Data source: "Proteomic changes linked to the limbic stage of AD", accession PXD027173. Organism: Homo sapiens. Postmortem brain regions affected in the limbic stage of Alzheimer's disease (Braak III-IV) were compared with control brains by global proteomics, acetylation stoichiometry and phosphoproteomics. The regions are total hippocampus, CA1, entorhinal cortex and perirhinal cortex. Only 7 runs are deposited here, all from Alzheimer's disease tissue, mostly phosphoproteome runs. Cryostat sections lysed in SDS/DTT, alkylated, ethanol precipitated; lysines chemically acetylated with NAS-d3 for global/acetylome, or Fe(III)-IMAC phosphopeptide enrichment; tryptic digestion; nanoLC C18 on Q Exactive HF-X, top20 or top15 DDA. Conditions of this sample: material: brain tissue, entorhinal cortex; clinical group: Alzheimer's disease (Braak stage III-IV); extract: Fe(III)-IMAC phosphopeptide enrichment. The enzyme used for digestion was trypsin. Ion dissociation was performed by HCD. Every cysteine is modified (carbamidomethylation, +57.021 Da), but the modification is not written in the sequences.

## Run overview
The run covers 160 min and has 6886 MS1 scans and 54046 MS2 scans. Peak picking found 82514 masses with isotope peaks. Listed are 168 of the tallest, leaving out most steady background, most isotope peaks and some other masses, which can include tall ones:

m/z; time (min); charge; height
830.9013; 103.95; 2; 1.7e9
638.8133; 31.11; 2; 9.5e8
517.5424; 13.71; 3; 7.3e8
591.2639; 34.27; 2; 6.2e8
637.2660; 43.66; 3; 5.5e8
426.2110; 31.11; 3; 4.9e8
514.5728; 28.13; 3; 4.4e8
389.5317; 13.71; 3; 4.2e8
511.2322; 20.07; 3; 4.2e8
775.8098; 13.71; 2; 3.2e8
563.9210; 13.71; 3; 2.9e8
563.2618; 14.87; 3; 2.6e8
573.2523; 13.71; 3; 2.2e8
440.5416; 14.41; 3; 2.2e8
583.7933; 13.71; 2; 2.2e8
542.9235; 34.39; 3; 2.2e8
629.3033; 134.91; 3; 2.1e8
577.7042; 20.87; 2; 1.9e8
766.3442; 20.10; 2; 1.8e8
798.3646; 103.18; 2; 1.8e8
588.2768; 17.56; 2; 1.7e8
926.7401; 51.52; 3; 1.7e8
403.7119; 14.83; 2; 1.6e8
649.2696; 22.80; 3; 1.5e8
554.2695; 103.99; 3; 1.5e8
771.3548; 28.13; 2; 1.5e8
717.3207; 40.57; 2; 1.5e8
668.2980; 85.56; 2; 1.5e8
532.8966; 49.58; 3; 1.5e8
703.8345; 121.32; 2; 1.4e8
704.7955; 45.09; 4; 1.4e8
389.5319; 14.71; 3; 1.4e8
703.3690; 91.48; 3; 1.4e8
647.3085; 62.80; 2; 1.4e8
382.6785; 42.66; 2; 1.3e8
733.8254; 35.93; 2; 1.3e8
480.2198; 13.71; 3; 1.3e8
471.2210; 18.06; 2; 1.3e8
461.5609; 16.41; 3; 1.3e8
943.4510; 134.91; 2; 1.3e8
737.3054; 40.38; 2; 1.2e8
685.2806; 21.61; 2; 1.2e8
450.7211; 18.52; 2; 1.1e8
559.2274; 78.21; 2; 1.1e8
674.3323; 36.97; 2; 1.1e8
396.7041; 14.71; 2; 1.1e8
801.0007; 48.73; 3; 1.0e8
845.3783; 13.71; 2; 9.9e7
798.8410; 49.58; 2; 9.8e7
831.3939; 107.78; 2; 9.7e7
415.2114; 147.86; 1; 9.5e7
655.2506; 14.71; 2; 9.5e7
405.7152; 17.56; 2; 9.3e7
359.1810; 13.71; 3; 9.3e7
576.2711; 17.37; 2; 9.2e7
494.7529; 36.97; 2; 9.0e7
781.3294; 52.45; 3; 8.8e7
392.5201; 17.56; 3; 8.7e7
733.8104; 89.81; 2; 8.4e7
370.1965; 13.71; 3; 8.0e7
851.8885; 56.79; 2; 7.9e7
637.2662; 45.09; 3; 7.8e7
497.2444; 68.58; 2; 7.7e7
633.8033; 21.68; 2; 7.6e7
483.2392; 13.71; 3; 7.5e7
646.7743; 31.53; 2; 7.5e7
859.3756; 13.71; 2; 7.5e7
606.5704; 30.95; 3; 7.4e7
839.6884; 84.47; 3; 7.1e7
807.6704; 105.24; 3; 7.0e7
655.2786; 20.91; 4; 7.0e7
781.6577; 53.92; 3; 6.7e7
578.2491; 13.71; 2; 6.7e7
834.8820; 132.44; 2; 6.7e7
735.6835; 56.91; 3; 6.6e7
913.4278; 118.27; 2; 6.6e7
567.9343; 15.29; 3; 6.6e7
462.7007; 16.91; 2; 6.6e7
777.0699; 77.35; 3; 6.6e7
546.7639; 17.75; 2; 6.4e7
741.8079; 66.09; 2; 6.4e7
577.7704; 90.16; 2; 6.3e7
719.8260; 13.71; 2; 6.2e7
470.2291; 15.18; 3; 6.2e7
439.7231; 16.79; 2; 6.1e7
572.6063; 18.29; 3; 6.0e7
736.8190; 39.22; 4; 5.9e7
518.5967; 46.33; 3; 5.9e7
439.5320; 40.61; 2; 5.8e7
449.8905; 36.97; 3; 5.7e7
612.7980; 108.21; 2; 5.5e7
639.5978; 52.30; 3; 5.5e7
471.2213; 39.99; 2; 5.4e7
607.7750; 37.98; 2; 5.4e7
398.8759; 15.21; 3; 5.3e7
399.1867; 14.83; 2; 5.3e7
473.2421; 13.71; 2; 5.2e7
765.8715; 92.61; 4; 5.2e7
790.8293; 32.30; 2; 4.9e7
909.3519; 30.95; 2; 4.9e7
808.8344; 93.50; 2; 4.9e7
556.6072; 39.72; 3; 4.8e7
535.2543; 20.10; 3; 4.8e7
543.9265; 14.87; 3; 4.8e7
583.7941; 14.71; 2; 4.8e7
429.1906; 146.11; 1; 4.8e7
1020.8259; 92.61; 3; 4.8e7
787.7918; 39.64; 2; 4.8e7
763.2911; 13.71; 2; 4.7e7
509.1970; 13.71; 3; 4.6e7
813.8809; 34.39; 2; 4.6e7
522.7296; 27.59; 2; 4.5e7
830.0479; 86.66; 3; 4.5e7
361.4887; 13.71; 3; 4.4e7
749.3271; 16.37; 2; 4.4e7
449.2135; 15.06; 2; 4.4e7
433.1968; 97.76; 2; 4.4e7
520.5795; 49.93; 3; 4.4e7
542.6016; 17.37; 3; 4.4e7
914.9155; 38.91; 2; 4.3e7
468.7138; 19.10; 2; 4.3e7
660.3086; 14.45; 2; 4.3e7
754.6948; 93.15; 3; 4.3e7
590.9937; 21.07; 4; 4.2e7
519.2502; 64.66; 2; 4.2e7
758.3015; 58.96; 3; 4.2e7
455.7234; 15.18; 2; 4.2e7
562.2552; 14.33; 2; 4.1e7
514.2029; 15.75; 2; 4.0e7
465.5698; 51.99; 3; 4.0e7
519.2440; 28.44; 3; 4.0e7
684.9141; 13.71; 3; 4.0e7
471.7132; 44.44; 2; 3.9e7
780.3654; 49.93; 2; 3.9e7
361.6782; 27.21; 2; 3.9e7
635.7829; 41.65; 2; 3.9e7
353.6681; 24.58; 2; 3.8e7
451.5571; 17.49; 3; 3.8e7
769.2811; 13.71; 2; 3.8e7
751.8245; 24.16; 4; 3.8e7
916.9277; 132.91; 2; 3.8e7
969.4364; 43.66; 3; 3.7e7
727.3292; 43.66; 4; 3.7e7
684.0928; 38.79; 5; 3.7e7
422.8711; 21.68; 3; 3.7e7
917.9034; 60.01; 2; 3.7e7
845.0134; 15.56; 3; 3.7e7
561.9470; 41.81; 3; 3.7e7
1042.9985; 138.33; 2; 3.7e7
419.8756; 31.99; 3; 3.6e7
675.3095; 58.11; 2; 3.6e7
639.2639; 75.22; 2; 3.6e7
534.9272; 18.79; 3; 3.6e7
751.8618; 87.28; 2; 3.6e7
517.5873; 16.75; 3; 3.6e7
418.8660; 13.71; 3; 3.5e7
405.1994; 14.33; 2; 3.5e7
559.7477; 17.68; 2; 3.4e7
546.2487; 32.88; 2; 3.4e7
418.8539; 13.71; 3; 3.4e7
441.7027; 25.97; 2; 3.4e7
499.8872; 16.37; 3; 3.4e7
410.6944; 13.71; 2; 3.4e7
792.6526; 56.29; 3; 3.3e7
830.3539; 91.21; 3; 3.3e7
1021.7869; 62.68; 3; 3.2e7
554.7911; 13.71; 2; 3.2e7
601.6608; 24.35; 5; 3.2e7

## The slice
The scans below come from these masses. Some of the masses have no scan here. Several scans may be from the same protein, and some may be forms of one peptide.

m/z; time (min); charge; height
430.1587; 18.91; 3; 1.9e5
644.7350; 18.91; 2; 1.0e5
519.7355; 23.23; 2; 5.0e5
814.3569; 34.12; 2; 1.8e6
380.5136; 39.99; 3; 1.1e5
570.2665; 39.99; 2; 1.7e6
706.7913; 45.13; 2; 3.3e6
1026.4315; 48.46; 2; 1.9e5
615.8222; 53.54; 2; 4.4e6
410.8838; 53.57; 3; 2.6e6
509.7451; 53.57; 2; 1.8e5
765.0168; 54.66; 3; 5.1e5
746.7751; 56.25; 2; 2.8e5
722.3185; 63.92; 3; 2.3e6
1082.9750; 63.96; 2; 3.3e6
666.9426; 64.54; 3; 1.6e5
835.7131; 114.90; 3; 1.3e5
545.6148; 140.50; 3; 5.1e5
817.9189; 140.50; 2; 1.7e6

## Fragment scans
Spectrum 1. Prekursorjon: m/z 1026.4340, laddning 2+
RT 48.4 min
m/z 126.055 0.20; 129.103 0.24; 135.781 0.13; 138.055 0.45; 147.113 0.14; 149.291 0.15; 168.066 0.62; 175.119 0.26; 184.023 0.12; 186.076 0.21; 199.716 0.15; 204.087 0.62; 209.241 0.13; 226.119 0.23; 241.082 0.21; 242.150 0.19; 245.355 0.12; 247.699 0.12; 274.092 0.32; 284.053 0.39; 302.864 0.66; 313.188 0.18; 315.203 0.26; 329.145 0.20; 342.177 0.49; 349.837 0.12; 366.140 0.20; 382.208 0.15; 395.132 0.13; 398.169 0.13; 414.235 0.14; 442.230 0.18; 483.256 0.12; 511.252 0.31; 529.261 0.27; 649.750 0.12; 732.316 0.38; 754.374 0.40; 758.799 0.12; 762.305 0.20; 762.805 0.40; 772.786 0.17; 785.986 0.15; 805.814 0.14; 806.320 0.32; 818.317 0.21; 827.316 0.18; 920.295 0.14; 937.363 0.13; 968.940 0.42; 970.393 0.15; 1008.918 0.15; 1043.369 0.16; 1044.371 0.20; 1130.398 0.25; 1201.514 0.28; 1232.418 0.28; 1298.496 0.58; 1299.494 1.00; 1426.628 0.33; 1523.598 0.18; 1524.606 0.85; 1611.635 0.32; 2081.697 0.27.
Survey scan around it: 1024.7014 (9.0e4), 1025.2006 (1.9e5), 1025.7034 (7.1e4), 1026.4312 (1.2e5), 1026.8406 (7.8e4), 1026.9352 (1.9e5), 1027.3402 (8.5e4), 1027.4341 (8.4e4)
Putative peptide: IAGAESPQPASGSS(+79.97)PSEEDR - likely, 80% or IAGAESPQPASGS(+79.97)SPSEEDR - long shot, 10%
Marked peaks (top candidate): 175.119 y1, 242.150 b3, 313.188 b4, 329.145 int. AGAE, 414.235 a5, 442.230 b5, 511.252 b6-H2O, 529.261 b6, 649.750 y12++, 732.316 y6, 754.374 b8, 762.305 y14++, 805.814 y15++, 1043.369 y9, 1044.371 y9 iso1, 1130.398 y10, 1298.496 y12, 1523.598 y14

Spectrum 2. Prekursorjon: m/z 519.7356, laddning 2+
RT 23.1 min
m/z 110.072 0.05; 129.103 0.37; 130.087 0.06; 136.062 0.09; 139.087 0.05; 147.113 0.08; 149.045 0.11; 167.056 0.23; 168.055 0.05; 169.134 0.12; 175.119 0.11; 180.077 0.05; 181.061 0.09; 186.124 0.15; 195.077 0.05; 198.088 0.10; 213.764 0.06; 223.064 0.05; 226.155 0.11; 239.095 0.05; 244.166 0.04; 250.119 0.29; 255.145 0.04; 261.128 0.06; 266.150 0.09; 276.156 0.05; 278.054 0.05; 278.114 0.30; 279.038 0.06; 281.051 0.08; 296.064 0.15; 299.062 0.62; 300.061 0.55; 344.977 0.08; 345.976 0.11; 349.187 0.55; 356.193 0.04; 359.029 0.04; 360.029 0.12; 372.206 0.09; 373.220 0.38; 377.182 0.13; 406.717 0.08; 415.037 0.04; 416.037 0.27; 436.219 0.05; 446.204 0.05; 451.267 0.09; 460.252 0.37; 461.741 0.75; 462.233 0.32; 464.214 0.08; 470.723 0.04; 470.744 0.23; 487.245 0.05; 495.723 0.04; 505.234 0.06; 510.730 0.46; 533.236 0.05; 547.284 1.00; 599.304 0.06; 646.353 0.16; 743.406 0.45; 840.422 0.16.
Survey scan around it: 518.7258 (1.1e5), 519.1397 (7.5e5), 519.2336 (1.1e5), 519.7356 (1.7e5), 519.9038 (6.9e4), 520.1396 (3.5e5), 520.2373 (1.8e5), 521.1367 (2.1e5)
Putative peptide: QS(+79.97)PVSSPTR - near certain, 99%
Marked peaks: 175.119 y1, 198.088 b2-H3PO4, 278.054 b2-H2O, 279.038 b2-NH3, 296.064 b2, 356.193 y3-NH3, 372.206 y7++, 373.220 y3, 406.717 y8-H3PO4++, 460.252 y4, 470.744 precursor-H3PO4++, 510.730 precursor-H2O++, 547.284 y5, 646.353 y6, 743.406 y7

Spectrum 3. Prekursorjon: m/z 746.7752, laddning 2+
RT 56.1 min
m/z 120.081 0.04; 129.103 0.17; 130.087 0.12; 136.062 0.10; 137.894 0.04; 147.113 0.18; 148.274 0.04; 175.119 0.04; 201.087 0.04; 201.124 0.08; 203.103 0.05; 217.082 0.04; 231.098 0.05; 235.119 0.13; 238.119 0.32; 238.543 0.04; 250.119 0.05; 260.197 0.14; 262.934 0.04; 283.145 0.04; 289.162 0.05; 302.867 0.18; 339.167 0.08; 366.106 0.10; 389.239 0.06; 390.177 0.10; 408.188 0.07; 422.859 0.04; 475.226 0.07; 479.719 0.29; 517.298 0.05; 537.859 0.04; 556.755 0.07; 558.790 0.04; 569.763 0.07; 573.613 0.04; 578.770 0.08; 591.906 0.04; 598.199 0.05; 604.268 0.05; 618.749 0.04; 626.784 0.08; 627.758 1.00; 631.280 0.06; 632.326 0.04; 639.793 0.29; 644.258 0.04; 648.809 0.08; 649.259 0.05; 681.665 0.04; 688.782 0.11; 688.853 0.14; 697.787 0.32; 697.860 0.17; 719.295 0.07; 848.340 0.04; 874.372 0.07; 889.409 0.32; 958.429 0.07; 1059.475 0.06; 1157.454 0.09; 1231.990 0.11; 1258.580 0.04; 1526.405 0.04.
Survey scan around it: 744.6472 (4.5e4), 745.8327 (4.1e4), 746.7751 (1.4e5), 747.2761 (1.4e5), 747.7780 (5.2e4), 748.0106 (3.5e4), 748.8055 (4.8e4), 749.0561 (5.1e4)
Putative peptide: S(+79.97)APTS(+79.97)PCDQEIK - near certain, 99%
Marked peaks: 129.103 y1-H2O, 130.087 y1-NH3, 147.113 y1, 238.119 b3-H3PO4, 260.197 y2, 339.167 b4-H3PO4, 366.106 int. PTS(+79.97), 389.239 y3, 479.719 y8-H3PO4++, 517.298 y4, 578.770 y10-H3PO4++, 618.749 y10-H2O++, 627.758 y10++, 632.326 y5, 697.787 precursor-H3PO4++, 889.409 y7, 958.429 y8-H3PO4, 1059.475 y9-H3PO4, 1157.454 y9

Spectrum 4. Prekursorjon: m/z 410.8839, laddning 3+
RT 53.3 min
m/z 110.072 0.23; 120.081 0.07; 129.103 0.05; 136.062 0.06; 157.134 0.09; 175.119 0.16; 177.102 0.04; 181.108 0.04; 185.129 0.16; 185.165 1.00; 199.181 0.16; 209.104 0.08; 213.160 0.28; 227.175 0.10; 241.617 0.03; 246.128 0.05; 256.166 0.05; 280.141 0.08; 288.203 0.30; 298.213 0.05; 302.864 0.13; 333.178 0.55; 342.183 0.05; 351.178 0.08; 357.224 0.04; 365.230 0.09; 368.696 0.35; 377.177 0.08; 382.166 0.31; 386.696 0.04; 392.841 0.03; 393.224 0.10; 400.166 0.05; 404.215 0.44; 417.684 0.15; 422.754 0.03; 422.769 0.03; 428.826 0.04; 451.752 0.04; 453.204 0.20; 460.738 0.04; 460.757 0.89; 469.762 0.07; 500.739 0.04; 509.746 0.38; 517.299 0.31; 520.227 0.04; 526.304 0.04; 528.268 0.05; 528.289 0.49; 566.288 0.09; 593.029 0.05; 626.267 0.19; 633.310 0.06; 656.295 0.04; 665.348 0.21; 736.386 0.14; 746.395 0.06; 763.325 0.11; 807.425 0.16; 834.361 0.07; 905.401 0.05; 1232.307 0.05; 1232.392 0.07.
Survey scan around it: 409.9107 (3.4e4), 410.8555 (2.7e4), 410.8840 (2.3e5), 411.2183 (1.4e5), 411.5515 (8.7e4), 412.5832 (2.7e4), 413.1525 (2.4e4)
Putative peptide: VLIAAHGNS(+79.97)LR - near certain, 99%
Marked peaks: 110.072 imm(H), 157.134 int. IA-CO, 175.119 y1, 181.108 int. AH-CO, 185.129 int. IA, 185.165 a2, 199.181 int. LI-CO, 209.104 int. AH, 213.160 b2, 227.175 int. LI, 256.166 int. IAA, 280.141 int. AAH, 288.203 y2, 298.213 int. LIA, 333.178 y6-H3PO4++, 357.224 y3-H3PO4, 368.696 y7-H3PO4++, 382.166 y6++, 393.224 int. IAAH, 404.215 y8-H3PO4++, 417.684 y7++, 453.204 y8++, 460.757 y9-H3PO4++, 500.739 y9-H2O++, 509.746 y9++, 517.299 y10-H3PO4++, 528.289 y5-H3PO4, 566.288 y10++, 626.267 y5, 665.348 y6-H3PO4, 736.386 y7-H3PO4, 763.325 y6, 807.425 y8-H3PO4, 834.361 y7, 905.401 y8

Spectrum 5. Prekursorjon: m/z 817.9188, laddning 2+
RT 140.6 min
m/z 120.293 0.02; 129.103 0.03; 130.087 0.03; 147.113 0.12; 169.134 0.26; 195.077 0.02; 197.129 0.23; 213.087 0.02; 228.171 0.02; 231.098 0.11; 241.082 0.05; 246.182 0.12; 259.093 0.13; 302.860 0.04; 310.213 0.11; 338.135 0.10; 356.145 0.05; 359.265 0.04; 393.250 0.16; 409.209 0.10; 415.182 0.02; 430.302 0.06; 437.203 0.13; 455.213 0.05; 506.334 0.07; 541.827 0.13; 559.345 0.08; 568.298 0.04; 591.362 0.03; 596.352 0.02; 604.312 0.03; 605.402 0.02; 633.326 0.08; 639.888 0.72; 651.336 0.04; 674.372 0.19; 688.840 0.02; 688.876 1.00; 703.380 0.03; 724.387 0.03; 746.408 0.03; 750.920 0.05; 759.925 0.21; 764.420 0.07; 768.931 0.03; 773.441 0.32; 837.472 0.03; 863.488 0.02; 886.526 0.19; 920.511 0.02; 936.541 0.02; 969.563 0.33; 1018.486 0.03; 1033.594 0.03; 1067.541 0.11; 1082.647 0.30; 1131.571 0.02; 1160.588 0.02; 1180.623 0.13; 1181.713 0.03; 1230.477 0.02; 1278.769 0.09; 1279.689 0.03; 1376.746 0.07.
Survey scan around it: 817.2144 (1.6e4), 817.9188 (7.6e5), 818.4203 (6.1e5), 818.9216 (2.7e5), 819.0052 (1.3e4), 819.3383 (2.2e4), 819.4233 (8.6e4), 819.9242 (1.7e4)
Putative peptide: EEPVLT(+79.97)LVDEAIVK - near certain, 99%
Marked peaks: 129.103 y1-H2O, 130.087 y1-NH3, 147.113 y1, 169.134 int. PV-CO, 197.129 int. PV, 228.171 y2-H2O, 231.098 a2, 241.082 b2-H2O, 246.182 y2, 259.093 b2, 310.213 int. PVL, 338.135 b3-H2O, 356.145 b3, 359.265 y3, 415.182 int. VDEA, 430.302 y4, 437.203 b4-H2O, 455.213 b4, 541.827 y10-H3PO4++, 559.345 y5, 568.298 b5, 591.362 y11-H3PO4++, 604.312 int. PVLT(+79.97)L, 639.888 y12-H3PO4++, 651.336 b6-H3PO4, 674.372 y6, 688.876 y12++, 703.380 int. PVLT(+79.97)LV, 764.420 b7-H3PO4, 768.931 precursor-H3PO4++, 773.441 y7, 863.488 b8-H3PO4, 886.526 y8, 969.563 y9-H3PO4, 1067.541 y9, 1082.647 y10-H3PO4, 1180.623 y10, 1181.713 y11-H3PO4, 1278.769 y12-H3PO4, 1279.689 y11, 1376.746 y12

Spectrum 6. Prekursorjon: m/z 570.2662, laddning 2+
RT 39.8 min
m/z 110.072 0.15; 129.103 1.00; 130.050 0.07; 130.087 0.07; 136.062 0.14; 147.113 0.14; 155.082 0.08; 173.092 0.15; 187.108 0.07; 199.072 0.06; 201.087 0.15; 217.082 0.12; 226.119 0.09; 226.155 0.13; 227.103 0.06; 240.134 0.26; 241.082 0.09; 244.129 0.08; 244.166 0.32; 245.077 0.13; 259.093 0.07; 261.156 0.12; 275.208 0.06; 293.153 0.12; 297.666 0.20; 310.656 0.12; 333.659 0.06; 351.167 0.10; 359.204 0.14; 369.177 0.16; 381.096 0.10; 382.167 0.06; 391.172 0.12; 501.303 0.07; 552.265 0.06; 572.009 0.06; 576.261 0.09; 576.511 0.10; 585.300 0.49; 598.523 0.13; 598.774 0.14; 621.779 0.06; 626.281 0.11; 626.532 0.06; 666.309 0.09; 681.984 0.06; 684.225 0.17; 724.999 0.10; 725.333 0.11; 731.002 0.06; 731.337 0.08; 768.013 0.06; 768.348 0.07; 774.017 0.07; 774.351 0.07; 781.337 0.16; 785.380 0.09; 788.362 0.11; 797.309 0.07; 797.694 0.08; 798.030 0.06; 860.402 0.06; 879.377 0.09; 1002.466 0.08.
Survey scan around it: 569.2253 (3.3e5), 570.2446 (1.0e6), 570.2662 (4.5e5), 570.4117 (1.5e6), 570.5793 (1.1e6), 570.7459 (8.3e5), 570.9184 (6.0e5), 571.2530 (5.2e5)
Putative peptide: HY(+79.97)GGLTGLNK - very likely, 90%
Marked peaks: 110.072 imm(H), 129.103 y1-H2O, 130.087 y1-NH3, 147.113 y1, 244.129 y2-NH3, 261.156 y2, 381.096 b2, 879.377 b8, 1002.466 y9

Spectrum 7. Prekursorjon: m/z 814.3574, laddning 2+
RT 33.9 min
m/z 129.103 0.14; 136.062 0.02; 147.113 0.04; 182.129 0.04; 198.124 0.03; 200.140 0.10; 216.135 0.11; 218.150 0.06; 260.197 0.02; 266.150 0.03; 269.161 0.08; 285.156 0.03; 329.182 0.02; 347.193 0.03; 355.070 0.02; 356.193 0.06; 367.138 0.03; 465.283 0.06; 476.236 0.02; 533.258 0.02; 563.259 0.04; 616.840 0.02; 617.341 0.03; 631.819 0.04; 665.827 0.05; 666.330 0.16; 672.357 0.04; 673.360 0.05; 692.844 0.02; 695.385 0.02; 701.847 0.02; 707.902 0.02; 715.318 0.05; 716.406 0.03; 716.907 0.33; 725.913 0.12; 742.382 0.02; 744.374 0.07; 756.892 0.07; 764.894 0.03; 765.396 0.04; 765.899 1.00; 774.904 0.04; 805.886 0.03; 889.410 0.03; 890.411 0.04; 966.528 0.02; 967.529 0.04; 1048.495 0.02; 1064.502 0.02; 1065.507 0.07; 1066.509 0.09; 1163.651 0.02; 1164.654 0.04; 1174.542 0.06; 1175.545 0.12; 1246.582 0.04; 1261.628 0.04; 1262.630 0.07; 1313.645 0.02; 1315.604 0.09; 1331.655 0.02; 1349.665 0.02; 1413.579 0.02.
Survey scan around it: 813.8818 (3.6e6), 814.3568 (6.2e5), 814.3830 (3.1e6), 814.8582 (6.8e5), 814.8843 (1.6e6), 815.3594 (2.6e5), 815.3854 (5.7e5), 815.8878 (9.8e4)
Relative to scan 3, the neutral mass is about 135.16 Da heavier. Shared peaks include scan 3's y1, y2 and y7.
Putative peptide: SKS(+79.97)APTSPCDQEIK - likely, 75% or S(+79.97)KSAPTSPCDQEIK - long shot, 10% or another sequence or form - long shot, 15%
Marked peaks (top candidate): 129.103 y1-H2O, 147.113 y1, 198.124 b2-H2O, 216.135 b2, 260.197 y2, 285.156 b3-H3PO4, 356.193 b4-H3PO4, 889.410 y7, 1174.542 y10

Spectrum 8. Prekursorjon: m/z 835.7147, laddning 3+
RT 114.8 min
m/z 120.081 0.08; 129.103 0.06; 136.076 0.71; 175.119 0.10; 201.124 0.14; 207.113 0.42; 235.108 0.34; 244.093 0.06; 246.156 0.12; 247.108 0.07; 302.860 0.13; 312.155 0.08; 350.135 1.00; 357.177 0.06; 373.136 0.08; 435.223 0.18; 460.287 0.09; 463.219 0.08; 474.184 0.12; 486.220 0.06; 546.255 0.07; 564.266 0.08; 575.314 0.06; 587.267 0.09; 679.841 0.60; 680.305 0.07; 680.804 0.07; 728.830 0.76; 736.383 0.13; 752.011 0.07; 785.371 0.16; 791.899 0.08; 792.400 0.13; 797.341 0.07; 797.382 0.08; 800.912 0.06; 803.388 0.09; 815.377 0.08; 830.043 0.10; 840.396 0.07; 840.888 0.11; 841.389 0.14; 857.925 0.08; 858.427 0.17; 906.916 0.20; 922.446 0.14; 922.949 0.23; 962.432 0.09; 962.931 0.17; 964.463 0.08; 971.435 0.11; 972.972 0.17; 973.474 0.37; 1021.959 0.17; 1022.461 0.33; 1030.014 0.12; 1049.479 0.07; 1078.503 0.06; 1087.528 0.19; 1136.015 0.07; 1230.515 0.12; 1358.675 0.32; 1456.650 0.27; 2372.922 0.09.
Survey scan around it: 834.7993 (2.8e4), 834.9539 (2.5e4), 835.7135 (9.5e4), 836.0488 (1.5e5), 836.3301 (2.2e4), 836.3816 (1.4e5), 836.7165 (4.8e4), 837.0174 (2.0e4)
Putative peptide: YADLTEDQLPSCES(+79.97)LKDTIAR - likely, 80% or YADLTEDQLPS(+79.97)CESLKDTIAR - long shot, 15%
Marked peaks (top candidate): 136.076 imm(Y), 175.119 y1, 207.113 a2, 235.108 b2, 244.093 int. DQ, 246.156 y2, 350.135 b3, 357.177 int. DQL, 373.136 int. EDQ, 435.223 a4, 460.287 y4, 463.219 b4, 474.184 int. TEDQ, 486.220 int. EDQL, 546.255 b5-H2O, 564.266 b5, 575.314 y5, 679.841 y12-H3PO4++, 680.305 y11++, 680.804 y11++ iso1, 728.830 y12++, 736.383 y13-H3PO4++, 785.371 y13++, 830.043 precursor-NH3+++, 840.396 y14-H2O++, 840.888 y14-NH3++, 841.389 y14-NH3++ iso1, 857.925 y15-H3PO4++, 906.916 y15++, 922.446 y16-H3PO4++, 922.949 y16-H3PO4++ iso1, 962.432 y16-H2O++, 962.931 y16-NH3++, 971.435 y16++, 972.972 y17-H3PO4++, 973.474 y17-H3PO4++ iso1, 1021.959 y17++, 1022.461 y17++ iso1, 1049.479 b9, 1078.503 y18++, 1136.015 y19++, 1358.675 y12-H3PO4, 1456.650 y12

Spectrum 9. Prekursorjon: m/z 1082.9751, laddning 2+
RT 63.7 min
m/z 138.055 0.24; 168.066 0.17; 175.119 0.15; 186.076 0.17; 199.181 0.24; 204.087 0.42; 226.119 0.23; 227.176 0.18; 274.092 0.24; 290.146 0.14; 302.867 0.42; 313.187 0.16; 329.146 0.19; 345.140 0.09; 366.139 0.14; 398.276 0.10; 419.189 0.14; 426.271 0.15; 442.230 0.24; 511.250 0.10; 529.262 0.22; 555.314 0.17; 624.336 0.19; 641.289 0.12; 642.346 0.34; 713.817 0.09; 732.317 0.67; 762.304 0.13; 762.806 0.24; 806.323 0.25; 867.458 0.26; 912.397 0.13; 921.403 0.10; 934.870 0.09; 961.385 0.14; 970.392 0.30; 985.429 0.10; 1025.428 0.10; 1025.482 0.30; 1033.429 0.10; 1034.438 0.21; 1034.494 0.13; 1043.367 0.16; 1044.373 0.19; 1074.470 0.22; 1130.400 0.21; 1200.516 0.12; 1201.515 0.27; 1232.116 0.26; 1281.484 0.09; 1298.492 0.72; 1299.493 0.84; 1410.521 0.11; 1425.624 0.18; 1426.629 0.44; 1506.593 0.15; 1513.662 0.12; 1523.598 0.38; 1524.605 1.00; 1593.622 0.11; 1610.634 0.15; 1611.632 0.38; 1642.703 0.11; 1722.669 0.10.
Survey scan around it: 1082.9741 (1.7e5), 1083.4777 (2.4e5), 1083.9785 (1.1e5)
Putative peptide: LIAGAESPQPASGSS(+79.97)PSEEDR - very likely, 90% or LIAGAESPQPASGS(+79.97)SPSEEDR - long shot, 10%
Marked peaks (top candidate): 175.119 y1, 199.181 a2, 227.176 b2, 290.146 y2, 313.187 int. IAGA, 329.146 int. AGAE, 345.140 int. GAES, 398.276 a5, 419.189 y3, 426.271 b5, 555.314 b6, 624.336 b7-H2O, 642.346 b7, 732.317 y6, 762.304 y14++, 762.806 y14++ iso1, 867.458 b9, 961.385 y19-NH3++, 1043.367 y9, 1044.373 y9 iso1, 1074.470 precursor-NH3++, 1130.400 y10, 1200.516 y12-H3PO4, 1298.492 y12, 1299.493 y12 iso1, 1425.624 y14-H3PO4, 1513.662 b16-NH3, 1523.598 y14, 1610.634 y15

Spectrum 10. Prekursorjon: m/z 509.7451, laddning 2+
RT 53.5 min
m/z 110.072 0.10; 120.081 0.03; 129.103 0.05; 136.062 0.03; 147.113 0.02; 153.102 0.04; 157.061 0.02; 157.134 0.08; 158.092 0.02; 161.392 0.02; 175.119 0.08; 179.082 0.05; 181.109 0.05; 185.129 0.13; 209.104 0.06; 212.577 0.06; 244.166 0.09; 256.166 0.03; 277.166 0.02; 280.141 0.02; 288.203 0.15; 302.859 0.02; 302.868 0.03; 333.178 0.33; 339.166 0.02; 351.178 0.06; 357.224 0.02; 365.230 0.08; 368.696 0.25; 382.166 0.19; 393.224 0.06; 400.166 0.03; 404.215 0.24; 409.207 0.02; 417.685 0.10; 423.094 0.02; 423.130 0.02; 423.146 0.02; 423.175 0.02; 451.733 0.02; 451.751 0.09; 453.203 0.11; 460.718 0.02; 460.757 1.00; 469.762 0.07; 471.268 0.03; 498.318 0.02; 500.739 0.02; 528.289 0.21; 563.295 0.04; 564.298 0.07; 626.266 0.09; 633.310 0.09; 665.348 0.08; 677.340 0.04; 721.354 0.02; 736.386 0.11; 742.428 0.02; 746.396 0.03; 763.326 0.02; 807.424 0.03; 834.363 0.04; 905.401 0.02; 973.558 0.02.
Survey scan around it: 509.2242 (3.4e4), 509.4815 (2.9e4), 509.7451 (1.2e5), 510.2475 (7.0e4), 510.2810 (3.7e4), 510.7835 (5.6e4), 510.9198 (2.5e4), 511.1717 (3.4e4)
Against scan 4, the neutral mass is about 212.15 Da lighter. The two peak together, so the shorter may have broken off the longer in the ion source. The peaks in common include scan 4's y2, y5, y6, y6++, y7, y7++, y8 and y8++.
Putative peptide: IAAHGNS(+79.97)LR - near certain, 99%
Marked peaks: 110.072 imm(H), 157.134 a2, 158.092 y1-NH3, 175.119 y1, 181.109 int. AH-CO, 185.129 b2, 209.104 int. AH, 256.166 b3, 280.141 int. AAH, 288.203 y2, 333.178 y6-H3PO4++, 357.224 y3-H3PO4, 365.230 a4, 368.696 y7-H3PO4++, 382.166 y6++, 393.224 b4, 404.215 y8-H3PO4++, 417.685 y7++, 453.203 y8++, 460.757 precursor-H3PO4++, 471.268 y4-H3PO4, 500.739 precursor-H2O++, 528.289 y5-H3PO4, 626.266 y5, 633.310 b7-H3PO4, 665.348 y6-H3PO4, 736.386 y7-H3PO4, 746.396 b8-H3PO4, 763.326 y6, 807.424 y8-H3PO4, 834.363 y7, 905.401 y8

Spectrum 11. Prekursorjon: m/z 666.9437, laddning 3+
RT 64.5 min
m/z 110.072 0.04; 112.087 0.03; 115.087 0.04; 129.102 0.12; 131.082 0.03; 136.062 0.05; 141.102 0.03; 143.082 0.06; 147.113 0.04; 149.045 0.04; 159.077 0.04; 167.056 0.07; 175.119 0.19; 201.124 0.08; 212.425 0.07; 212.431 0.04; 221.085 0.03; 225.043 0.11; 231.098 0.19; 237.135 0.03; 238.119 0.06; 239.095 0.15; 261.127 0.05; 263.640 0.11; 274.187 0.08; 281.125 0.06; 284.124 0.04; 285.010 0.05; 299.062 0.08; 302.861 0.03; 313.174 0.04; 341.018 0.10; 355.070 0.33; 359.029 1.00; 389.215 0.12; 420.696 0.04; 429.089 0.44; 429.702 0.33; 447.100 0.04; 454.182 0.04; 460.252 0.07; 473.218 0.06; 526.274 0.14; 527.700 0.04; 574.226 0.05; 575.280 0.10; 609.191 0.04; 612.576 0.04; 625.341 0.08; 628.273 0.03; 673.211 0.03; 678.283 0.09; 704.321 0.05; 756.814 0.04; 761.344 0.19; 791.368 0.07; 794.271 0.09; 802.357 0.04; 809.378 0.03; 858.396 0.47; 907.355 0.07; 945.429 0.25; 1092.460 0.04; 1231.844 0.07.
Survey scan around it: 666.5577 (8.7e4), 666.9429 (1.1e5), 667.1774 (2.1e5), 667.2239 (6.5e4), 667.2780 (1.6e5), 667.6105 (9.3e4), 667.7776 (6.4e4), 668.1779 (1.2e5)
Putative peptide: AASS(+79.97)PDGQLM(+15.99)SPGEN(+0.98)GEVR - likely, 65% or another sequence or form - long shot, 35%
Marked peaks: 112.087 imm(R-NH3), 115.087 a2, 143.082 b2, 175.119 y1, 274.187 y2, 284.124 int. PGE, 420.696 y8-H2O++, 429.702 y8++, 460.252 y4, 473.218 y9++, 575.280 y5, 609.191 b6, 704.321 y6, 761.344 y7, 794.271 b8, 809.378 b9-H3PO4, 858.396 y8, 907.355 b9, 945.429 y9, 1092.460 y10

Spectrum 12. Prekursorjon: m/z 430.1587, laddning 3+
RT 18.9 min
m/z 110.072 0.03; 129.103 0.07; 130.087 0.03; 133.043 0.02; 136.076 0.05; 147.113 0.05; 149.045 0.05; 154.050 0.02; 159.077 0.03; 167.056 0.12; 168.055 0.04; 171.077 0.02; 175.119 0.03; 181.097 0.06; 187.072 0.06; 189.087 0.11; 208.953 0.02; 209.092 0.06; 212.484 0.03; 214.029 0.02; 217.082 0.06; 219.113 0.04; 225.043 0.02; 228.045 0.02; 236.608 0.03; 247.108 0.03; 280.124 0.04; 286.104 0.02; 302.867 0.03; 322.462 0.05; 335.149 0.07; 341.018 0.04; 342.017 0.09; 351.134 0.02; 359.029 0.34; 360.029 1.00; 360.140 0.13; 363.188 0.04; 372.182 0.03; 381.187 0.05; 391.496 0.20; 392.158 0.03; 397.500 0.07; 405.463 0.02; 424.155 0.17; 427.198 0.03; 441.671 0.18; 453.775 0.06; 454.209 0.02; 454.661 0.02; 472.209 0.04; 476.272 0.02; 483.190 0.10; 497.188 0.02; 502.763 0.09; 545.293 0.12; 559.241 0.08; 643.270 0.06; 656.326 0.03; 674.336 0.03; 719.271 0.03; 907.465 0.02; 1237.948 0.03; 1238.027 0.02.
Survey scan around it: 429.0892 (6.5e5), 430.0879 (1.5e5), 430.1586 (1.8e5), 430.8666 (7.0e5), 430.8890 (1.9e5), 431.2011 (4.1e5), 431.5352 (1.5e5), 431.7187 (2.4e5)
Putative peptide: QPT(+79.97)YCSHCR - near certain, 99%
Marked peaks: 110.072 imm(H), 133.043 imm(C(cam)), 136.076 imm(Y), 175.119 y1, 209.092 b2-NH3, 236.608 y3++, 280.124 y4++, 335.149 y2, 351.134 y5-H2O++, 360.140 y5++, 397.500 precursor-H3PO4+++, 424.155 precursor-H2O+++, 441.671 y6++, 472.209 y3, 483.190 y7-H3PO4++, 559.241 y4, 719.271 y5

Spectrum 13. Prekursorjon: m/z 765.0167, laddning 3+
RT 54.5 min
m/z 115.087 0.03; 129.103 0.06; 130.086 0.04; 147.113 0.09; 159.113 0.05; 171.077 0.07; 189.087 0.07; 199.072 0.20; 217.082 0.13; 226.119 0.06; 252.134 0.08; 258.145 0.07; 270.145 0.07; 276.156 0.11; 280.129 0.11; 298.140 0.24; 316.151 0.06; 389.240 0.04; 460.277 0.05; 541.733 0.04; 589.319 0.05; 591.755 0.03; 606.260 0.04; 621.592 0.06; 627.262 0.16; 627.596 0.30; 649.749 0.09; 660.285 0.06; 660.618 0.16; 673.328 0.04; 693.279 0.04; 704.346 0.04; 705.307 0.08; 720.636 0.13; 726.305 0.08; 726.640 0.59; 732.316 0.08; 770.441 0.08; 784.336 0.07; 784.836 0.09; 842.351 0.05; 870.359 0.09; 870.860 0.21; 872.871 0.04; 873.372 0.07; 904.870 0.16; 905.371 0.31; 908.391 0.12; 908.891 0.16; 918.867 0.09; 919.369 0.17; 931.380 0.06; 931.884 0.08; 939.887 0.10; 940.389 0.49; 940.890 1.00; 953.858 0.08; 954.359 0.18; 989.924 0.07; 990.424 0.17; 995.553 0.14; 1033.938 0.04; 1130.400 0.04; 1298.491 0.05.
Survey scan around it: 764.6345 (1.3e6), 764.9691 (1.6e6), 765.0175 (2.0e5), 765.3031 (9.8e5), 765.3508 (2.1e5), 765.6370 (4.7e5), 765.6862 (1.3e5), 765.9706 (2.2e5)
Putative peptide: KLIAGAESPQPASGSS(+79.97)PSEEDR - toss-up, 45% or KLIAGAESPQPASGS(+79.97)SPSEEDR - long shot, 10% or another sequence or form - toss-up, 45%
Marked peaks (top candidate): 649.749 y12++, 732.316 y6, 770.441 b8, 995.553 b10, 1130.400 y10, 1298.491 y12

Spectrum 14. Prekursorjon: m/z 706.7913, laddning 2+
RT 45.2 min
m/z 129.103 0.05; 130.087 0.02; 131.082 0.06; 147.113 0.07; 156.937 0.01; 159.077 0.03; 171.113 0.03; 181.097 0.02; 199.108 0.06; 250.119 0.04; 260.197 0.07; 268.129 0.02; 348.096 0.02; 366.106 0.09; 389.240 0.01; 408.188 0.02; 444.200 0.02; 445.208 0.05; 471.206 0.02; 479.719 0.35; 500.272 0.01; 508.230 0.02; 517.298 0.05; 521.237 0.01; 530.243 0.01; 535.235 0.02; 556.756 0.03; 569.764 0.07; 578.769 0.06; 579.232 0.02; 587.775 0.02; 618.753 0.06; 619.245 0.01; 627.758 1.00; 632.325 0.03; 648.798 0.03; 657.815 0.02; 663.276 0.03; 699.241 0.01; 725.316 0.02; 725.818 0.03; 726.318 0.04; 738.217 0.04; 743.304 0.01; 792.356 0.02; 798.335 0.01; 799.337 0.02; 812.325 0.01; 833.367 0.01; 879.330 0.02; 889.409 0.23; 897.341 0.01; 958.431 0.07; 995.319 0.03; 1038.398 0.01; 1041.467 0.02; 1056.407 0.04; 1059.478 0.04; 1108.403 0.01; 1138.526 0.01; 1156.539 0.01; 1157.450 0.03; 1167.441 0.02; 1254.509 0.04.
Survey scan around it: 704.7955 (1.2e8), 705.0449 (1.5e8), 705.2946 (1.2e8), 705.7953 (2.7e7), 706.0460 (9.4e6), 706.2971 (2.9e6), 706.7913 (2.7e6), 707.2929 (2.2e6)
Relative to scan 3, the neutral mass is about 79.97 Da lighter. The peaks in common include scan 3's y1, y2, y3, y4, y5, y7, y9 and y10++.
Putative peptide: SAPTS(+79.97)PCDQEIK - near certain, 99%
Marked peaks: 129.103 y1-H2O, 130.087 y1-NH3, 131.082 a2, 147.113 y1, 159.077 b2, 171.113 int. PT-CO, 181.097 int. PT-H2O, 199.108 int. PT, 260.197 y2, 348.096 int. PTS(+79.97)-H2O, 366.106 int. PTS(+79.97), 389.240 y3, 445.208 y7++, 479.719 y8-H3PO4++, 500.272 y4-NH3, 517.298 y4, 530.243 y9-H3PO4++, 578.769 y10-H3PO4++, 579.232 y9++, 618.753 y10-H2O++, 619.245 y10-NH3++, 627.758 y10++, 632.325 y5, 663.276 y11++, 738.217 int. PTS(+79.97)PCD, 743.304 int. PCDQEI, 792.356 y6, 889.409 y7, 958.431 y8-H3PO4, 1038.398 y8-H2O, 1056.407 y8, 1059.478 y9-H3PO4, 1156.539 y10-H3PO4, 1157.450 y9, 1254.509 y10

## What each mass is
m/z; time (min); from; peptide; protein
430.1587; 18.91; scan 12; QPT(+79.97)YCSHCR; PRKCE (or a close relative)
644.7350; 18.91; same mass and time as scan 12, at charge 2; QPT(+79.97)YCSHCR; PRKCE (or a close relative)
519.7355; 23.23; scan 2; QS(+79.97)PVSSPTR; PCYT1B
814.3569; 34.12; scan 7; SKS(+79.97)APTSPCDQEIK (site uncertain); PRKCE
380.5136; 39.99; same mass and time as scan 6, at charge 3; HY(+79.97)GGLTGLNK; PGAM1 (or a close relative)
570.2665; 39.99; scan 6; HY(+79.97)GGLTGLNK; PGAM1 (or a close relative)
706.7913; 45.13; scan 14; SAPTS(+79.97)PCDQEIK; PRKCE
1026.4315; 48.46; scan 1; IAGAESPQPASGSS(+79.97)PSEEDR (site uncertain); PRKCE
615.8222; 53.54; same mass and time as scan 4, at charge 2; VLIAAHGNS(+79.97)LR; PGAM1 (or a close relative)
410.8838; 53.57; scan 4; VLIAAHGNS(+79.97)LR; PGAM1 (or a close relative)
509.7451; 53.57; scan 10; IAAHGNS(+79.97)LR; PGAM1 (or a close relative)
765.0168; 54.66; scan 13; KLIAGAESPQPASGSS(+79.97)PSEEDR (only a guess); PRKCE, if the peptide is right
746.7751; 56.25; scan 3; S(+79.97)APTS(+79.97)PCDQEIK; PRKCE
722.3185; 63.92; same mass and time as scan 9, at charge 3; LIAGAESPQPASGSS(+79.97)PSEEDR (site uncertain); PRKCE
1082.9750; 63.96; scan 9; LIAGAESPQPASGSS(+79.97)PSEEDR (site uncertain); PRKCE
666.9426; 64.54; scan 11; AASS(+79.97)PDGQLM(+15.99)SPGEN(+0.98)GEVR (uncertain); PRKCE, if the peptide is right
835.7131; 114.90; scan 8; YADLTEDQLPSCES(+79.97)LKDTIAR (site uncertain); PGAM1
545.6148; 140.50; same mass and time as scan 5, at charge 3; EEPVLT(+79.97)LVDEAIVK; PRKCE
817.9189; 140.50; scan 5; EEPVLT(+79.97)LVDEAIVK; PRKCE

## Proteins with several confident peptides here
- Scans 1, 3, 5, 7, 9, 12 and 14: 6 peptides of Protein kinase C epsilon type (PRKCE, Q02156). These scans cover residues 179-187, 323-357 and 705-718 of its 737 residues. 1 of the peptides could also come from a close relative. Scans 11 and 13 may belong here too.
- Scans 4, 6, 8 and 10: 4 peptides of Phosphoglycerate mutase 1 (PGAM1, P18669). These scans cover residues 91-100, 142-162 and 181-191 of its 254 residues. 3 of the peptides could also come from a close relative.